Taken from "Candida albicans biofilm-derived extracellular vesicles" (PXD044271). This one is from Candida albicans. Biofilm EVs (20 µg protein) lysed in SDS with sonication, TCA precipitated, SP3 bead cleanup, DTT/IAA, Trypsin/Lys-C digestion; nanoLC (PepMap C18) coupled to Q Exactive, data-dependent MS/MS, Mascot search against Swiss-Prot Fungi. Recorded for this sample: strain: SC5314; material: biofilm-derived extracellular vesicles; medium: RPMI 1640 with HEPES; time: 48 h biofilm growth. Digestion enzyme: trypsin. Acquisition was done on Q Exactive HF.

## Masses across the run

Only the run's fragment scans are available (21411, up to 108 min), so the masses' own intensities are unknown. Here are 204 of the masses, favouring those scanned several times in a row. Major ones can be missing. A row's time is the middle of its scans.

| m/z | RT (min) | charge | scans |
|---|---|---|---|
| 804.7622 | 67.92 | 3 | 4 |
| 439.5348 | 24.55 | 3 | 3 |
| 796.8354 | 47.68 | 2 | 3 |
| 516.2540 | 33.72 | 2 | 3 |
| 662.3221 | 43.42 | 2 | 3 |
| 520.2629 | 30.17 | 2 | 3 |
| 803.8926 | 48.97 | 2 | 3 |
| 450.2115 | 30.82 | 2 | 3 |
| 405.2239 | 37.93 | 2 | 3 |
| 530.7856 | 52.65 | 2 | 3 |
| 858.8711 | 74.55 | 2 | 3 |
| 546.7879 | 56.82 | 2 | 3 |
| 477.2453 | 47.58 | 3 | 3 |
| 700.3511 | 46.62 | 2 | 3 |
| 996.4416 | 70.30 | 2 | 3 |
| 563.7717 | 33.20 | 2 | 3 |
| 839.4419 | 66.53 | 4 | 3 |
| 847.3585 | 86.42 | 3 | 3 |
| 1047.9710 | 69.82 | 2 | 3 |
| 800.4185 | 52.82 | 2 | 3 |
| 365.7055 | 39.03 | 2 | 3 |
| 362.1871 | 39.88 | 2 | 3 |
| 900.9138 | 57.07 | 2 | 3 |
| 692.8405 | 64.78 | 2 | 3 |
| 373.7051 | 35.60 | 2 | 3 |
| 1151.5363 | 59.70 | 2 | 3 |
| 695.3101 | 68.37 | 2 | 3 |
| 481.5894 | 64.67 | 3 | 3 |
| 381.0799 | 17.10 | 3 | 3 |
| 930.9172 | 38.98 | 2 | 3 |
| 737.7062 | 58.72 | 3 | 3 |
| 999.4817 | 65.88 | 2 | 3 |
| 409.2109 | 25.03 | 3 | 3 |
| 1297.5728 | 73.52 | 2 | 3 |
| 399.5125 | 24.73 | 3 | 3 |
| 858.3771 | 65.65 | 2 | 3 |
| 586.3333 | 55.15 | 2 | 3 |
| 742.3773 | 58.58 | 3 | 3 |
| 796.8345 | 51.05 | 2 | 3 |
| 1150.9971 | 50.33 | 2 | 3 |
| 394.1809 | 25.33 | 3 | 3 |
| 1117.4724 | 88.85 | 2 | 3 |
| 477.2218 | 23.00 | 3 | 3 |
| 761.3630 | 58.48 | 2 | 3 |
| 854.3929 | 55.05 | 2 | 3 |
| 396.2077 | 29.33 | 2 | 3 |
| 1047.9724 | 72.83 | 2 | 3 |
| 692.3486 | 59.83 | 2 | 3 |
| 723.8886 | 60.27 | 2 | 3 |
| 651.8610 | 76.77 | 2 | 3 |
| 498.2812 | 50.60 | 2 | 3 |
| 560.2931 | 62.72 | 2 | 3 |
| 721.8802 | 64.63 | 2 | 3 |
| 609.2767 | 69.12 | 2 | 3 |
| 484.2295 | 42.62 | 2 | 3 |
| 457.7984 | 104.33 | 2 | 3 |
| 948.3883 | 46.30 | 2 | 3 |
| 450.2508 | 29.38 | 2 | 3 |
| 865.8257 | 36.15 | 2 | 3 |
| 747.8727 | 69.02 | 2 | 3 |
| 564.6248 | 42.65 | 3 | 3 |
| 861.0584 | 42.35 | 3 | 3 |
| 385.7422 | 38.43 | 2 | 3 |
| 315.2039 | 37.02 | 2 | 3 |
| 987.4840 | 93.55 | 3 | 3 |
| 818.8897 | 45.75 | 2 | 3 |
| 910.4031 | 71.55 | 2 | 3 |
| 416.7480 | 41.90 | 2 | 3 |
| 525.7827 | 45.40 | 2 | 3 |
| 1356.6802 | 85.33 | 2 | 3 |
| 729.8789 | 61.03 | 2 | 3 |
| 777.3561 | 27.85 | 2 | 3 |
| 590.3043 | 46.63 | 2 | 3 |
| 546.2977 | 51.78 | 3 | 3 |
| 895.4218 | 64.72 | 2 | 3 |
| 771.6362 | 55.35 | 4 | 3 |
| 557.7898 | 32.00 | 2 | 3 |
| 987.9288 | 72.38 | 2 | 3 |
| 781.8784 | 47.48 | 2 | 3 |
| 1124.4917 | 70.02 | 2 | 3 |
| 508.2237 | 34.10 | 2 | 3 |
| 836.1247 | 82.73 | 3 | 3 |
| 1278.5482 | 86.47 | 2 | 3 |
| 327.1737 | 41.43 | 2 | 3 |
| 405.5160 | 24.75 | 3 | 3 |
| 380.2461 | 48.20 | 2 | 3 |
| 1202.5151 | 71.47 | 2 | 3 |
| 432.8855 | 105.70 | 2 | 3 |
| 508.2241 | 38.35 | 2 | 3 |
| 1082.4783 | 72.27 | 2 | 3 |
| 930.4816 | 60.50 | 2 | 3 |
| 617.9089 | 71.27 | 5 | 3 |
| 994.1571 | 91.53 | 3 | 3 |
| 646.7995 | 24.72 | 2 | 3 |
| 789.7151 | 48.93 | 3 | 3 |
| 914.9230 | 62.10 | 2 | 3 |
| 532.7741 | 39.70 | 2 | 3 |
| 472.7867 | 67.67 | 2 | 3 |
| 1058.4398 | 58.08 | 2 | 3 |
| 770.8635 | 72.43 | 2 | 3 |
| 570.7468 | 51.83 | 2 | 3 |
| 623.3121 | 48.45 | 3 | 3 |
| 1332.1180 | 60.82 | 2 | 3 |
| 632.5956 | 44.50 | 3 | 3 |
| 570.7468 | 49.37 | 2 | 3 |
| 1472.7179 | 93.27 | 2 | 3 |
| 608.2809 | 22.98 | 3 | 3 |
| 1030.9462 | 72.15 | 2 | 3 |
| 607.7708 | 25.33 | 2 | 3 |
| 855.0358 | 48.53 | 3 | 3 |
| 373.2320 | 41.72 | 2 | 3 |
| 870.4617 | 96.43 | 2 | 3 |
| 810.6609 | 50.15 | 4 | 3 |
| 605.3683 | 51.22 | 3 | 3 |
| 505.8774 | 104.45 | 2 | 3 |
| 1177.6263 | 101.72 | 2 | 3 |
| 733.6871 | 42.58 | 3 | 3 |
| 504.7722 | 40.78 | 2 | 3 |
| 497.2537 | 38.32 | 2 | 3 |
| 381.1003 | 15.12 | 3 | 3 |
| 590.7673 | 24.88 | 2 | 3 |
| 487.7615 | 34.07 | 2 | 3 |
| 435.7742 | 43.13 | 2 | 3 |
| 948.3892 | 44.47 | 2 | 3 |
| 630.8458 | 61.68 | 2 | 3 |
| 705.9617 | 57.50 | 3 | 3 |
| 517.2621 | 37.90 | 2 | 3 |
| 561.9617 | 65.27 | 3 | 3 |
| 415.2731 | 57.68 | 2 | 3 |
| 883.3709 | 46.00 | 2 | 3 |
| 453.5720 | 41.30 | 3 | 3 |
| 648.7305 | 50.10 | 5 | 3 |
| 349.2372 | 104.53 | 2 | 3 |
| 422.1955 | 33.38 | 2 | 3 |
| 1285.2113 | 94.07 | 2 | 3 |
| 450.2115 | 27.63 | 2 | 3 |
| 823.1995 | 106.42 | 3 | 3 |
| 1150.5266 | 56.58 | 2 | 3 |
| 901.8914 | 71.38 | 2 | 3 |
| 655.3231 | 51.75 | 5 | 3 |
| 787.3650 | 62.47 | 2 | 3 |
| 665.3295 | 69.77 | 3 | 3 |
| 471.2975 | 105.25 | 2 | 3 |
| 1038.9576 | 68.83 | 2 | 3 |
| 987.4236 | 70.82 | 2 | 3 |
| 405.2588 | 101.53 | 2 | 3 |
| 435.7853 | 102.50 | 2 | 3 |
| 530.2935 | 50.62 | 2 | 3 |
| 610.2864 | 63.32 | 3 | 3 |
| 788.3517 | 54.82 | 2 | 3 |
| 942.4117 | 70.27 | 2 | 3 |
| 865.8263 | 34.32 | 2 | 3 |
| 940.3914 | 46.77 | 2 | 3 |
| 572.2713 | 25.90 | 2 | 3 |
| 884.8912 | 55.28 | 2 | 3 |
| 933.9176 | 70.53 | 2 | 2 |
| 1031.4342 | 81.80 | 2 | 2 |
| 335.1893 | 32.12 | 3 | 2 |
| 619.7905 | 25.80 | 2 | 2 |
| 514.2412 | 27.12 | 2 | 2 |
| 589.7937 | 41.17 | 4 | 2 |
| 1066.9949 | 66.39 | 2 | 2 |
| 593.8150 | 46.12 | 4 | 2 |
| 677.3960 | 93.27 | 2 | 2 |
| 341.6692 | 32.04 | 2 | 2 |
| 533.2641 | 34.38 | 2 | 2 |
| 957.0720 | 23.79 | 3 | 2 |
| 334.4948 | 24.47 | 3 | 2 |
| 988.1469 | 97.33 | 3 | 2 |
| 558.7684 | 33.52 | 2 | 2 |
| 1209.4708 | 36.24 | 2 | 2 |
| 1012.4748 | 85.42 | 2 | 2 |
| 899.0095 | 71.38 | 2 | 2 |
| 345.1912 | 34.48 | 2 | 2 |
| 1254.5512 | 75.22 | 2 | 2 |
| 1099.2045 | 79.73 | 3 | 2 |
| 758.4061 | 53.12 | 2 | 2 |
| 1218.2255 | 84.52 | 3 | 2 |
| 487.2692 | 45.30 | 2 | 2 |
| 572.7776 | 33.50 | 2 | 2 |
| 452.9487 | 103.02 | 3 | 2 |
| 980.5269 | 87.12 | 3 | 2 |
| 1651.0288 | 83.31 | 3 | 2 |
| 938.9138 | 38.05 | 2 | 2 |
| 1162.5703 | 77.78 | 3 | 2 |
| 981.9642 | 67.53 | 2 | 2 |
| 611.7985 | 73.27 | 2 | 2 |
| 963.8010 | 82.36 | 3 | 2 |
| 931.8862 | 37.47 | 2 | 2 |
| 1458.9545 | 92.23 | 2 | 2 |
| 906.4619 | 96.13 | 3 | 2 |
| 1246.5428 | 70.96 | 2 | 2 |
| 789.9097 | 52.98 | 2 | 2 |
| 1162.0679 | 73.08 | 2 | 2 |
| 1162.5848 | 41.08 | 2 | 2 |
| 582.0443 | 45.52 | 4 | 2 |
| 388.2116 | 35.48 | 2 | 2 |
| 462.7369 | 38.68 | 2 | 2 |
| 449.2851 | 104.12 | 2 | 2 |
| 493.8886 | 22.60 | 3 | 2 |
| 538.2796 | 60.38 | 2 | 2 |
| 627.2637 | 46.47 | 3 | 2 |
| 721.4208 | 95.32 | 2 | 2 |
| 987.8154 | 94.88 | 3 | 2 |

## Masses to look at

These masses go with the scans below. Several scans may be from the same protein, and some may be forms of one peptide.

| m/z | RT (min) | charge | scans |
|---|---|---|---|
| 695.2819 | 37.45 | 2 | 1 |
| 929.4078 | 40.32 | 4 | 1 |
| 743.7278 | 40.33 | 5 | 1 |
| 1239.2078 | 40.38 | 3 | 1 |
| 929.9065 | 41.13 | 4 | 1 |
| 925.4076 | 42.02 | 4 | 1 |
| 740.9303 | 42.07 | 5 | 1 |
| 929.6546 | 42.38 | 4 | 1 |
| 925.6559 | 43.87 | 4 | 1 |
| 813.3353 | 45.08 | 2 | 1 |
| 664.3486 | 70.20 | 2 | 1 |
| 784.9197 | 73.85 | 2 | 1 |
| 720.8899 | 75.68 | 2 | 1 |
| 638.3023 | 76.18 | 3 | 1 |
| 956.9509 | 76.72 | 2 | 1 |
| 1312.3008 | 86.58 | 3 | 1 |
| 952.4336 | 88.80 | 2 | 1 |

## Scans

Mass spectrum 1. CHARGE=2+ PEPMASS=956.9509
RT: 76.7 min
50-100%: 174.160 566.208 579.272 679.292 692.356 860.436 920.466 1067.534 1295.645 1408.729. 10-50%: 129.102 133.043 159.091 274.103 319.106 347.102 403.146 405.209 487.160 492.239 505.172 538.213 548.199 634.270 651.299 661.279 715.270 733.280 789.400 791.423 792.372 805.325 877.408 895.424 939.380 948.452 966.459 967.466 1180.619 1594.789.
Suggested sequence: TGC(cam)GELDLFEVLSSGSNK, 0.99
From: Probable circularly permuted 1,3-beta-glucanase TOS1 (TOS1, A0A1D8PJA8)
Peak identities: 129.102 y1-H2O; 133.043 immonium C(cam); 319.106 b3; 347.102 int C(cam)GE; 405.209 y4; 487.160 b5-H2O; 492.239 y5; 505.172 b5; 579.272 y6; 692.356 y7; 715.270 b7-H2O; 733.280 b7; 791.423 y8; 920.466 y9; 1067.534 y10; 1180.619 y11; 1295.645 y12; 1408.729 y13; 1594.789 y15

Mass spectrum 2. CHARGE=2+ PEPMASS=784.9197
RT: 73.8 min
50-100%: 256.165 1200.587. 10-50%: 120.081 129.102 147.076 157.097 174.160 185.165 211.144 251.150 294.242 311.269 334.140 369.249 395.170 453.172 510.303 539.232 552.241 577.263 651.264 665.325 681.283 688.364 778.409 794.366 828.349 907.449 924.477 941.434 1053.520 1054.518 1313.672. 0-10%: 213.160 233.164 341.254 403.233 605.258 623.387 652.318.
Suggested sequence: GVVIFEGDEIHILQ, 0.99
From: Probable circularly permuted 1,3-beta-glucanase TOS1 (TOS1, A0A1D8PJA8)
Peak identities: 120.081 immonium F; 129.102 a2; 147.076 y1; 157.097 b2; 185.165 int VI-CO; 213.160 int VI; 251.150 int IH; 256.165 b3; 334.140 int FEG; 341.254 a4; 369.249 b4; 510.303 y4; 623.387 y5; 907.449 y8-NH3; 924.477 y8; 1053.520 y9; 1200.587 y10; 1313.672 y11

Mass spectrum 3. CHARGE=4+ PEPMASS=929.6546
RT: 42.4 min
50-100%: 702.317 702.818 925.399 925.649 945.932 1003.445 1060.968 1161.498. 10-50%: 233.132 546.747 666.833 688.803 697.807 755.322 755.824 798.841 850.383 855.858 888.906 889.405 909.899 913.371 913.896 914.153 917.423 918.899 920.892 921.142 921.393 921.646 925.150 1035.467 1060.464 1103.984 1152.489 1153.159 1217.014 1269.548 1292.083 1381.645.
Suggested sequence: M(ox)ISHLHDGQGSSQNSNN(deam)GGGGSQDYFERPTSGTFK as its M+1 isotope, 0.75 or M(ox)ISHLHDGQGSSQNSN(deam)NGGGGSQDYFERPTSGTFK as its M+1 isotope, 0.10 or M(ox)ISHLHDGQGSSQN(deam)SNNGGGGSQDYFERPTSGTFK as its M+1 isotope, 0.05
From: Probable circularly permuted 1,3-beta-glucanase TOS1 (TOS1, A0A1D8PJA8)
Peak identities for the leading candidate: 233.132 a2; 546.747 b10 2+; 666.833 y11 2+; 688.803 b13-H2O 2+; 697.807 b13 2+; 850.383 b7; 888.906 y16 2+; 889.405 b8-H2O; 917.423 y17 2+; 925.150 parent-NH3 4+; 925.399 parent-NH3 4+ iso1; 925.649 parent-NH3 4+ iso2; 945.932 y18 2+; 1003.445 y19 2+; 1035.467 b9; 1060.464 y20 2+; 1060.968 y20 2+ iso1; 1103.984 y21 2+; 1152.489 y22-NH3 2+; 1161.498 b11-H2O

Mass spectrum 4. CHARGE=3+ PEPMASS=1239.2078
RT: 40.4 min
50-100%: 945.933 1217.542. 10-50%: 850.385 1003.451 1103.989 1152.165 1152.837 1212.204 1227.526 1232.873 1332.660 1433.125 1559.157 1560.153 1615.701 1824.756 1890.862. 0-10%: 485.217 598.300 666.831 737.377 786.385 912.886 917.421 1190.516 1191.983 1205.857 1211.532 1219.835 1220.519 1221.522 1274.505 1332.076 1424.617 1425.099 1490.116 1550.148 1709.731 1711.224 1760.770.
Suggested sequence: M(ox)ISHLHDGQGSSQNSNN(deam)GGGGSQDYFERPTSGTFK as its M+1 isotope, 0.90
From: Probable circularly permuted 1,3-beta-glucanase TOS1 (TOS1, A0A1D8PJA8)
Peak identities: 485.217 b4; 598.300 b5; 666.831 y11 2+; 737.377 y7; 786.385 b7-CH4SO; 850.385 b7; 912.886 b17 2+; 917.421 y17 2+; 945.933 y18 2+; 1003.451 y19 2+; 1103.989 y21 2+; 1152.165 y33 3+; 1191.983 b24 2+; 1217.542 parent-CH4SO 3+; 1232.873 parent-H2O 3+; 1332.076 y26-NH3 2+; 1332.660 y11; 1424.617 y28-NH3 2+; 1433.125 y28 2+; 1550.148 y30-H2O 2+; 1559.157 y30 2+; 1615.701 y31 2+; 1709.731 b16; 1711.224 b33 2+; 1824.756 b17; 1890.862 y18

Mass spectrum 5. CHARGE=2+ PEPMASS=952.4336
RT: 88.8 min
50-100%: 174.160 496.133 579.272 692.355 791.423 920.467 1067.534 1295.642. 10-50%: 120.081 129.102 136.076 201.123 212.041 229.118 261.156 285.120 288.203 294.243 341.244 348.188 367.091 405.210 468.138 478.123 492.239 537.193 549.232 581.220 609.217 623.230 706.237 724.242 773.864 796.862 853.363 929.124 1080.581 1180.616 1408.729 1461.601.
Compared with scan 1, this peptide measures about 9.03 Da lighter. Shared peaks include scan 1's y6, y7, y8, y9, y10, y11, y12 and y13. Shifted by that mass: scan 1's b5 to 496.133, b7 to 724.242.
Suggested sequence: TGC(triox)GELDLFEVLSSGSNK, 0.85
From: Probable circularly permuted 1,3-beta-glucanase TOS1 (TOS1, A0A1D8PJA8)
Peak identities: 120.081 immonium F; 129.102 y1-H2O; 201.123 int LS; 229.118 int LD; 261.156 y2; 348.188 y3; 367.091 b4; 405.210 y4; 468.138 a5; 478.123 b5-H2O; 492.239 y5; 496.133 b5; 579.272 y6; 581.220 a6; 609.217 b6; 692.355 y7; 706.237 b7-H2O; 724.242 b7; 791.423 y8; 920.467 y9; 1067.534 y10; 1180.616 y11; 1295.642 y12; 1408.729 y13

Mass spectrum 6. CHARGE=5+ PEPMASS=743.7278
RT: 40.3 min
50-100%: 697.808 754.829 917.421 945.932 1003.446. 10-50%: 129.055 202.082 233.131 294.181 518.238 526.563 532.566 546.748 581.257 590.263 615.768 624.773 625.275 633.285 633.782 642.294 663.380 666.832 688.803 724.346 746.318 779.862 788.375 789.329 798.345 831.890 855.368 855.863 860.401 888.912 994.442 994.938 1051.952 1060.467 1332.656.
Suggested sequence: M(ox)ISHLHDGQGSSQNSNN(deam)GGGGSQDYFERPTSGTFK, 0.90
From: Probable circularly permuted 1,3-beta-glucanase TOS1 (TOS1, A0A1D8PJA8)
Peak identities: 202.082 int NS; 233.131 a2; 294.181 y2; 518.238 b9 2+; 532.566 b15 3+; 546.748 b10 2+; 581.257 b11-H2O 2+; 590.263 b11 2+; 624.773 b12-H2O 2+; 625.275 b12-H2O 2+ iso1; 633.782 b12 2+; 666.832 y11 2+; 688.803 b13-H2O 2+; 697.808 b13 2+; 724.346 y12 2+; 746.318 b14-NH3 2+; 754.829 b14 2+; 779.862 y13-NH3 2+; 788.375 y13 2+; 798.345 b15 2+; 831.890 y14 2+; 855.368 b16 2+; 855.863 b16 2+ iso1; 860.401 y15 2+; 888.912 y16 2+; 917.421 y17 2+; 945.932 y18 2+; 994.442 y19-H2O 2+; 994.938 y19-NH3 2+; 1003.446 y19 2+; 1051.952 y20-NH3 2+; 1060.467 y20 2+; 1332.656 y11

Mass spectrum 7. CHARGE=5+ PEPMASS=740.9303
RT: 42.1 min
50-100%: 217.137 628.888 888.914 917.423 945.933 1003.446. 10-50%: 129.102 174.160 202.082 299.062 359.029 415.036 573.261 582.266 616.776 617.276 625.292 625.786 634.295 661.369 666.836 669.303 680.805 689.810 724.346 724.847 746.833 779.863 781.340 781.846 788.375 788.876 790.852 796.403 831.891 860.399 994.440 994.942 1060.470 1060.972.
Suggested sequence: MISHLHDGQGSSQNSNN(deam)GGGGSQDYFERPTSGTFK as its M+2 isotope, 0.85
From: Probable circularly permuted 1,3-beta-glucanase TOS1 (TOS1, A0A1D8PJA8)
Peak identities: 129.102 y1-H2O; 202.082 int NS; 217.137 a2; 573.261 b11-H2O 2+; 582.266 b11 2+; 616.776 b12-H2O 2+; 617.276 b12-NH3 2+; 625.786 b12 2+; 666.836 y11 2+; 669.303 y19 3+; 680.805 b13-H2O 2+; 689.810 b13 2+; 724.346 y12 2+; 724.847 y12 2+ iso1; 746.833 b14 2+; 779.863 y13-NH3 2+; 781.340 b15-H2O 2+; 781.846 b15-H2O 2+ iso1; 788.375 y13 2+; 788.876 y13 2+ iso1; 831.891 y14 2+; 860.399 y15 2+; 888.914 y16 2+; 917.423 y17 2+; 945.933 y18 2+; 994.440 y19-H2O 2+; 994.942 y19-NH3 2+; 1003.446 y19 2+; 1060.470 y20 2+; 1060.972 y20 2+ iso1

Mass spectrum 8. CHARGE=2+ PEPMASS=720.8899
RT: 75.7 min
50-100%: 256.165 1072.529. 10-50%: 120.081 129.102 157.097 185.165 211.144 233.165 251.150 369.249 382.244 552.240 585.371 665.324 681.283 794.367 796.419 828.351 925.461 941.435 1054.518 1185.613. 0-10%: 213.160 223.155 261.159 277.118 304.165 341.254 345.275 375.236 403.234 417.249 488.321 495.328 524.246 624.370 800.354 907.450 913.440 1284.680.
Against scan 2, this peptide measures about 128.06 Da lighter. The peaks in common include that scan's b2, b3 and b4. Shifted by that mass: scan 2's y4 to 382.244 (y3 here), y5 to 495.328 (y4 here), y8 to 796.419 (y7 here), y9 to 925.461 (y8 here), y10 to 1072.529 (y9 here).
Suggested sequence: GVVIFEGDEIHIL, 0.99
From: Probable circularly permuted 1,3-beta-glucanase TOS1 (TOS1, A0A1D8PJA8)
Peak identities: 120.081 immonium F; 129.102 a2; 157.097 b2; 185.165 int VI-CO; 213.160 int VI; 223.155 int IH-CO; 233.165 int IF-CO; 251.150 int IH; 256.165 b3; 261.159 int IF; 277.118 int FE; 341.254 a4; 369.249 b4; 382.244 y3; 495.328 y4; 624.370 y5; 796.419 y7; 907.450 y8-H2O; 925.461 y8; 1054.518 y9-H2O; 1072.529 y9; 1185.613 y10; 1284.680 y11

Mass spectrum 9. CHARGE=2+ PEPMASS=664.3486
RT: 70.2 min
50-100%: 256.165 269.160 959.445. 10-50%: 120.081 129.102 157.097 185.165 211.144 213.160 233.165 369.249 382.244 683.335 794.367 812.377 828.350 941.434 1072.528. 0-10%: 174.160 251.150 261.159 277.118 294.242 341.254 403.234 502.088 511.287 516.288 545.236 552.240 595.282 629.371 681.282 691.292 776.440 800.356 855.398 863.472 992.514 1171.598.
Relative to scan 8, the neutral mass is about 113.08 Da lighter. Recurring here: that scan's b2, b3 and b4. Moved by the same mass: scan 8's y3 to 269.160 (y2 here), y4 to 382.244 (y3 here), y5 to 511.287 (y4 here), y7 to 683.335 (y6 here), y8 to 812.377 (y7 here).
Suggested sequence: GVVIFEGDEIHI, 0.99
From: Probable circularly permuted 1,3-beta-glucanase TOS1 (TOS1, A0A1D8PJA8)
Peak identities: 120.081 immonium F; 129.102 a2; 157.097 b2; 185.165 int VI-CO; 213.160 int VI; 233.165 int IF-CO; 251.150 y2-H2O; 256.165 b3; 261.159 int IF; 269.160 y2; 277.118 int FE; 341.254 a4; 369.249 b4; 382.244 y3; 511.287 y4; 683.335 y6; 794.367 y7-H2O; 812.377 y7; 941.434 y8-H2O; 959.445 y8; 1072.528 y9; 1171.598 y10

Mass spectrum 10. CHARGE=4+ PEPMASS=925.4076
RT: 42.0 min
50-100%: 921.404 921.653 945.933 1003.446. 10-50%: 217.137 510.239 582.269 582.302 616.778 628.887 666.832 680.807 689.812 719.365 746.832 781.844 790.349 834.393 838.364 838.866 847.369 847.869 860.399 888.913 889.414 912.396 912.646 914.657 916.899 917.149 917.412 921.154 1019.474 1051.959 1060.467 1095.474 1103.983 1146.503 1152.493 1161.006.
Relative to scan 6, the neutral mass is about 16.00 Da lighter. The peaks in common include that scan's y11 2+, y15 2+, y16 2+, y18 2+, y19 2+ and y20 2+. Shifted by that mass, divided by the ion's charge: that scan's b9 2+ to 510.239, b11 2+ to 582.269, b13 2+ to 689.812, b14 2+ to 746.832, b15 2+ to 790.349.
Suggested sequence: MISHLHDGQGSSQNSNN(deam)GGGGSQDYFERPTSGTFK, 0.90
From: Probable circularly permuted 1,3-beta-glucanase TOS1 (TOS1, A0A1D8PJA8)
Peak identities: 217.137 a2; 510.239 b9 2+; 582.269 b11 2+; 582.302 b5; 616.778 b12-H2O 2+; 666.832 y11 2+; 680.807 b13-H2O 2+; 689.812 b13 2+; 719.365 b6; 746.832 b14 2+; 790.349 b15 2+; 834.393 b7; 838.364 b16-H2O 2+; 838.866 b16-H2O 2+ iso1; 847.369 b16 2+; 847.869 b16 2+ iso1; 860.399 y15 2+; 888.913 y16 2+; 889.414 y16 2+ iso1; 921.154 parent-NH3 4+; 921.404 parent-NH3 4+ iso1; 921.653 parent-NH3 4+ iso2; 945.933 y18 2+; 1003.446 y19 2+; 1019.474 b9; 1051.959 y20-NH3 2+; 1060.467 y20 2+; 1095.474 y21-NH3 2+; 1103.983 y21 2+; 1146.503 b11-NH3; 1152.493 y22-NH3 2+; 1161.006 y22 2+

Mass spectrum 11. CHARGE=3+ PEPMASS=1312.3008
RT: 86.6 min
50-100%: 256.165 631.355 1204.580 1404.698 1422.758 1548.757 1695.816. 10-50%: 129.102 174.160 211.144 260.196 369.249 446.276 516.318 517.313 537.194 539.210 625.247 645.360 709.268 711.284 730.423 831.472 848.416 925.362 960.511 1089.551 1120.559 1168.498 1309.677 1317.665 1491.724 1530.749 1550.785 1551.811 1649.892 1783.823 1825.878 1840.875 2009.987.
Suggested sequence: GVVIFEGDEIHILQ(deam)VDDETEFGSSLDEETVNAWLK, 0.45 or GVVIFEGDEIHILQVDDETEFGSSLDEETVNAWLK as its M+1 isotope, 0.45
The 1 Da shift has two readings: isotope or deamidation.
From: Probable circularly permuted 1,3-beta-glucanase TOS1 (TOS1, A0A1D8PJA8)
Peak identities for the leading candidate: 129.102 a2; 256.165 b3; 260.196 y2; 369.249 b4; 446.276 y3; 516.318 b5; 517.313 y4; 631.355 y5; 645.360 b6; 730.423 y6; 831.472 y7; 848.416 y15 2+; 960.511 y8; 1089.551 y9; 1204.580 y10; 1309.677 b12; 1317.665 y11; 1404.698 y12; 1422.758 b13; 1491.724 y13; 1530.749 y14-H2O; 1548.757 y14; 1551.811 b14; 1695.816 y15; 1783.823 y31 2+

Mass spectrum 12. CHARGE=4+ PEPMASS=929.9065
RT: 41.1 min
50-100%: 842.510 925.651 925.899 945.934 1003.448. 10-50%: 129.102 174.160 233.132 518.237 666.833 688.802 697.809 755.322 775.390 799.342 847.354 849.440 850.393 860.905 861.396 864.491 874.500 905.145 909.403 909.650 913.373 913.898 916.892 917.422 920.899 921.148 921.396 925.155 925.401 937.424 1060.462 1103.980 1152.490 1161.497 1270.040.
Suggested sequence: M(ox)ISHLHDGQGSSQNSNN(deam)GGGGSQDYFERPTSGTFK as its M+2 isotope, 0.85
From: Probable circularly permuted 1,3-beta-glucanase TOS1 (TOS1, A0A1D8PJA8)
Peak identities: 129.102 y1-H2O; 233.132 a2; 518.237 b9 2+; 666.833 y11 2+; 688.802 b13-H2O 2+; 697.809 b13 2+; 850.393 b7; 917.422 y17 2+; 925.155 parent-NH3 4+; 925.401 parent-NH3 4+ iso1; 925.651 parent-NH3 4+ iso2; 925.899 parent-NH3 4+ iso3; 937.424 y18-NH3 2+; 945.934 y18 2+; 1003.448 y19 2+; 1060.462 y20 2+; 1103.980 y21 2+; 1152.490 y22-NH3 2+

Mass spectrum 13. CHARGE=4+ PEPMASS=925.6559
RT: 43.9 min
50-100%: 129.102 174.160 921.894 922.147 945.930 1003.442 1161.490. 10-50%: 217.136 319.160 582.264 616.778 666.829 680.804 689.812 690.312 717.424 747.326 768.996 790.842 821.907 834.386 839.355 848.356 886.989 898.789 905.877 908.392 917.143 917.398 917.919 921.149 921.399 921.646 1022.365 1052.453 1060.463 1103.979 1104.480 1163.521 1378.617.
Suggested sequence: MISHLHDGQGSSQNSNN(deam)GGGGSQDYFERPTSGTFK as its M+1 isotope, 0.60
From: Probable circularly permuted 1,3-beta-glucanase TOS1 (TOS1, A0A1D8PJA8), if the peptide is right
Peak identities: 129.102 y1-H2O; 217.136 a2; 582.264 b11 2+; 616.778 b12-H2O 2+; 666.829 y11 2+; 680.804 b13-H2O 2+; 689.812 b13 2+; 690.312 b13 2+ iso1; 834.386 b7; 921.149 parent-NH3 4+; 921.399 parent-NH3 4+ iso1; 921.646 parent-NH3 4+ iso2; 921.894 parent-NH3 4+ iso3; 945.930 y18 2+; 1003.442 y19 2+; 1060.463 y20 2+; 1103.979 y21 2+; 1104.480 y21 2+ iso1; 1163.521 b11; 1378.617 b13

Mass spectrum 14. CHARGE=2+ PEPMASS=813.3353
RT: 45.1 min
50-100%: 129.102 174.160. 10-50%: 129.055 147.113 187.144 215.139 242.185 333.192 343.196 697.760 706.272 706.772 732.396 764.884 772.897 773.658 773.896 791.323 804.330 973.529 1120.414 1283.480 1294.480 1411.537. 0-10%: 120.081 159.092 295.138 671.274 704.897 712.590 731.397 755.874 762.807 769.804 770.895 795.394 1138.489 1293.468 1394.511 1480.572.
Suggested sequence: TLQYGEATC(cam)SC(cam)WK and a sodium ion in place of a proton (+21.982 Da), position not fixed by the fragments, 0.90
From: Probable circularly permuted 1,3-beta-glucanase TOS1 (TOS1, A0A1D8PJA8)
Peak identities: 129.102 y1-H2O; 147.113 y1; 159.092 immonium W; 187.144 a2; 215.139 b2; 333.192 y2; 343.196 b3; 697.760 y11-NH3 2+; 706.272 y11 2+; 706.772 y11 2+ iso1; 762.807 y12 2+; 804.330 parent-H2O 2+; 1120.414 y9; 1283.480 y10; 1394.511 y11-NH3; 1411.537 y11

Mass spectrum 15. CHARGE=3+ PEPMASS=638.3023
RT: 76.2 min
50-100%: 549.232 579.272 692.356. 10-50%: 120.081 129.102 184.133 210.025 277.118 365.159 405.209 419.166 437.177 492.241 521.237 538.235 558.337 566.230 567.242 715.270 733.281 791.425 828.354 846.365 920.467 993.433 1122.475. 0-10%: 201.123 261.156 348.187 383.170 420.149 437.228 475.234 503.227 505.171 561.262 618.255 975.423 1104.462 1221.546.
The same neutral mass as scan 1, in a different charge state. Shared peaks include that scan's b5, b7, y4, y5, y6, y7, y8 and y9.
Suggested sequence: TGC(cam)GELDLFEVLSSGSNK, 0.99
From: Probable circularly permuted 1,3-beta-glucanase TOS1 (TOS1, A0A1D8PJA8)
Peak identities: 120.081 immonium F; 129.102 y1-H2O; 201.123 int LS; 261.156 y2; 277.118 int FE; 348.187 y3; 405.209 y4; 492.241 y5; 505.171 b5; 561.262 y6-H2O; 579.272 y6; 618.255 b6; 692.356 y7; 715.270 b7-H2O; 733.281 b7; 791.425 y8; 828.354 b8-H2O; 846.365 b8; 920.467 y9; 975.423 b9-H2O; 993.433 b9; 1104.462 b10-H2O; 1122.475 b10; 1221.546 b11

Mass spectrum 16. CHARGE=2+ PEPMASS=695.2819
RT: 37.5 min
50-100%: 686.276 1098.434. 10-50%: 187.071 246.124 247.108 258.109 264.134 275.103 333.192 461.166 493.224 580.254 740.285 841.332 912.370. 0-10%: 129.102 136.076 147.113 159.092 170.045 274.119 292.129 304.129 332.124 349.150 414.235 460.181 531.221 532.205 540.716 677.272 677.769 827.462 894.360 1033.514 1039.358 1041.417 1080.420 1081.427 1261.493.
Suggested sequence: QYGEATC(cam)SC(cam)WK, 0.99
From: Probable circularly permuted 1,3-beta-glucanase TOS1 (TOS1, A0A1D8PJA8)
Peak identities: 129.102 y1-H2O; 136.076 immonium Y; 147.113 y1; 159.092 immonium W; 187.071 int GE; 258.109 int GEA; 264.134 a2; 274.119 b2-H2O; 275.103 b2-NH3; 292.129 b2; 332.124 b3-NH3; 333.192 y2; 349.150 b3; 460.181 b4-H2O; 461.166 b4-NH3; 493.224 y3; 531.221 b5-H2O; 532.205 b5-NH3; 540.716 y9-H2O 2+; 580.254 y4; 686.276 parent-H2O 2+; 740.285 y5; 841.332 y6; 894.360 y7-H2O; 912.370 y7; 1039.358 b9-H2O; 1041.417 y8; 1080.420 y9-H2O; 1081.427 y9-H2O iso1; 1098.434 y9; 1261.493 y10

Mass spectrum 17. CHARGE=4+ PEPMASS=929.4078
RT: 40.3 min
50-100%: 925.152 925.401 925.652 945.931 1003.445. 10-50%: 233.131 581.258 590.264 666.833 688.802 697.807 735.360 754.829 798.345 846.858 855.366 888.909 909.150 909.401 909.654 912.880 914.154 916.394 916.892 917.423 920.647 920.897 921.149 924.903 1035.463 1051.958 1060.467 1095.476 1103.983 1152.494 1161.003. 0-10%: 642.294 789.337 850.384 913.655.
Same neutral mass as scan 6, at another charge and at about the same time. Recurring here: that scan's b15 2+, b16 2+, y11 2+, y16 2+, y17 2+, y18 2+, y19 2+ and y20 2+.
Suggested sequence: M(ox)ISHLHDGQGSSQNSNN(deam)GGGGSQDYFERPTSGTFK, 0.80
From: Probable circularly permuted 1,3-beta-glucanase TOS1 (TOS1, A0A1D8PJA8), if the peptide is right
Peak identities: 233.131 a2; 581.258 b11-H2O 2+; 590.264 b11 2+; 666.833 y11 2+; 688.802 b13-H2O 2+; 697.807 b13 2+; 735.360 b6; 754.829 b14 2+; 789.337 b15-H2O 2+; 798.345 b15 2+; 846.858 b16-NH3 2+; 850.384 b7; 855.366 b16 2+; 888.909 y16 2+; 912.880 b17 2+; 917.423 y17 2+; 924.903 parent-H2O 4+; 925.152 parent-NH3 4+; 925.401 parent-NH3 4+ iso1; 925.652 parent-NH3 4+ iso2; 945.931 y18 2+; 1003.445 y19 2+; 1035.463 b9; 1051.958 y20-NH3 2+; 1060.467 y20 2+; 1095.476 y21-NH3 2+; 1103.983 y21 2+; 1152.494 y22-NH3 2+; 1161.003 y22 2+

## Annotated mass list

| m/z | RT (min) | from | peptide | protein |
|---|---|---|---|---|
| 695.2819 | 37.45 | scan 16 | QYGEATC(cam)SC(cam)WK | TOS1 |
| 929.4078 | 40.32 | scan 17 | M(ox)ISHLHDGQGSSQNSNN(deam)GGGGSQDYFERPTSGTFK (uncertain) | TOS1, if the peptide is right |
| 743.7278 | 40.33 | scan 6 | M(ox)ISHLHDGQGSSQNSNN(deam)GGGGSQDYFERPTSGTFK | TOS1 |
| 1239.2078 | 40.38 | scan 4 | M(ox)ISHLHDGQGSSQNSNN(deam)GGGGSQDYFERPTSGTFK as its M+1 isotope | TOS1 |
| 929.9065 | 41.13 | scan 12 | M(ox)ISHLHDGQGSSQNSNN(deam)GGGGSQDYFERPTSGTFK as its M+2 isotope | TOS1 |
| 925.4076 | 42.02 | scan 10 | MISHLHDGQGSSQNSNN(deam)GGGGSQDYFERPTSGTFK | TOS1 |
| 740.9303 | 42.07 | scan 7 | MISHLHDGQGSSQNSNN(deam)GGGGSQDYFERPTSGTFK as its M+2 isotope | TOS1 |
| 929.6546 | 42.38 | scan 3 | M(ox)ISHLHDGQGSSQNSNN(deam)GGGGSQDYFERPTSGTFK as its M+1 isotope (uncertain) | TOS1 |
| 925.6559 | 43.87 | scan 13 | MISHLHDGQGSSQNSNN(deam)GGGGSQDYFERPTSGTFK as its M+1 isotope (uncertain) | TOS1, if the peptide is right |
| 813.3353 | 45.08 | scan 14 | TLQYGEATC(cam)SC(cam)WK with a sodium ion in place of a proton (+21.982 Da); the site is not settled | TOS1 |
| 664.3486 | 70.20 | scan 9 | GVVIFEGDEIHI | TOS1 |
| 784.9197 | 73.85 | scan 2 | GVVIFEGDEIHILQ | TOS1 |
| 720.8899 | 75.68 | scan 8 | GVVIFEGDEIHIL | TOS1 |
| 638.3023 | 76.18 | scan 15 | TGC(cam)GELDLFEVLSSGSNK | TOS1 |
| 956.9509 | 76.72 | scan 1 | TGC(cam)GELDLFEVLSSGSNK | TOS1 |
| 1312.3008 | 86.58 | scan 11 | GVVIFEGDEIHILQ(deam)VDDETEFGSSLDEETVNAWLK (uncertain) | TOS1 |
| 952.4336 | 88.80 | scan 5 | TGC(triox)GELDLFEVLSSGSNK | TOS1 |

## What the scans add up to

- Scans 1, 2, 3, 4, 5, 6, 7, 8, 9, 10, 11, 12, 14, 15 and 16: 8 peptides of Probable circularly permuted 1,3-beta-glucanase TOS1 (TOS1, A0A1D8PJA8). These scans cover residues 357-457 of its 467 residues. Scans 13 and 17 may belong here too.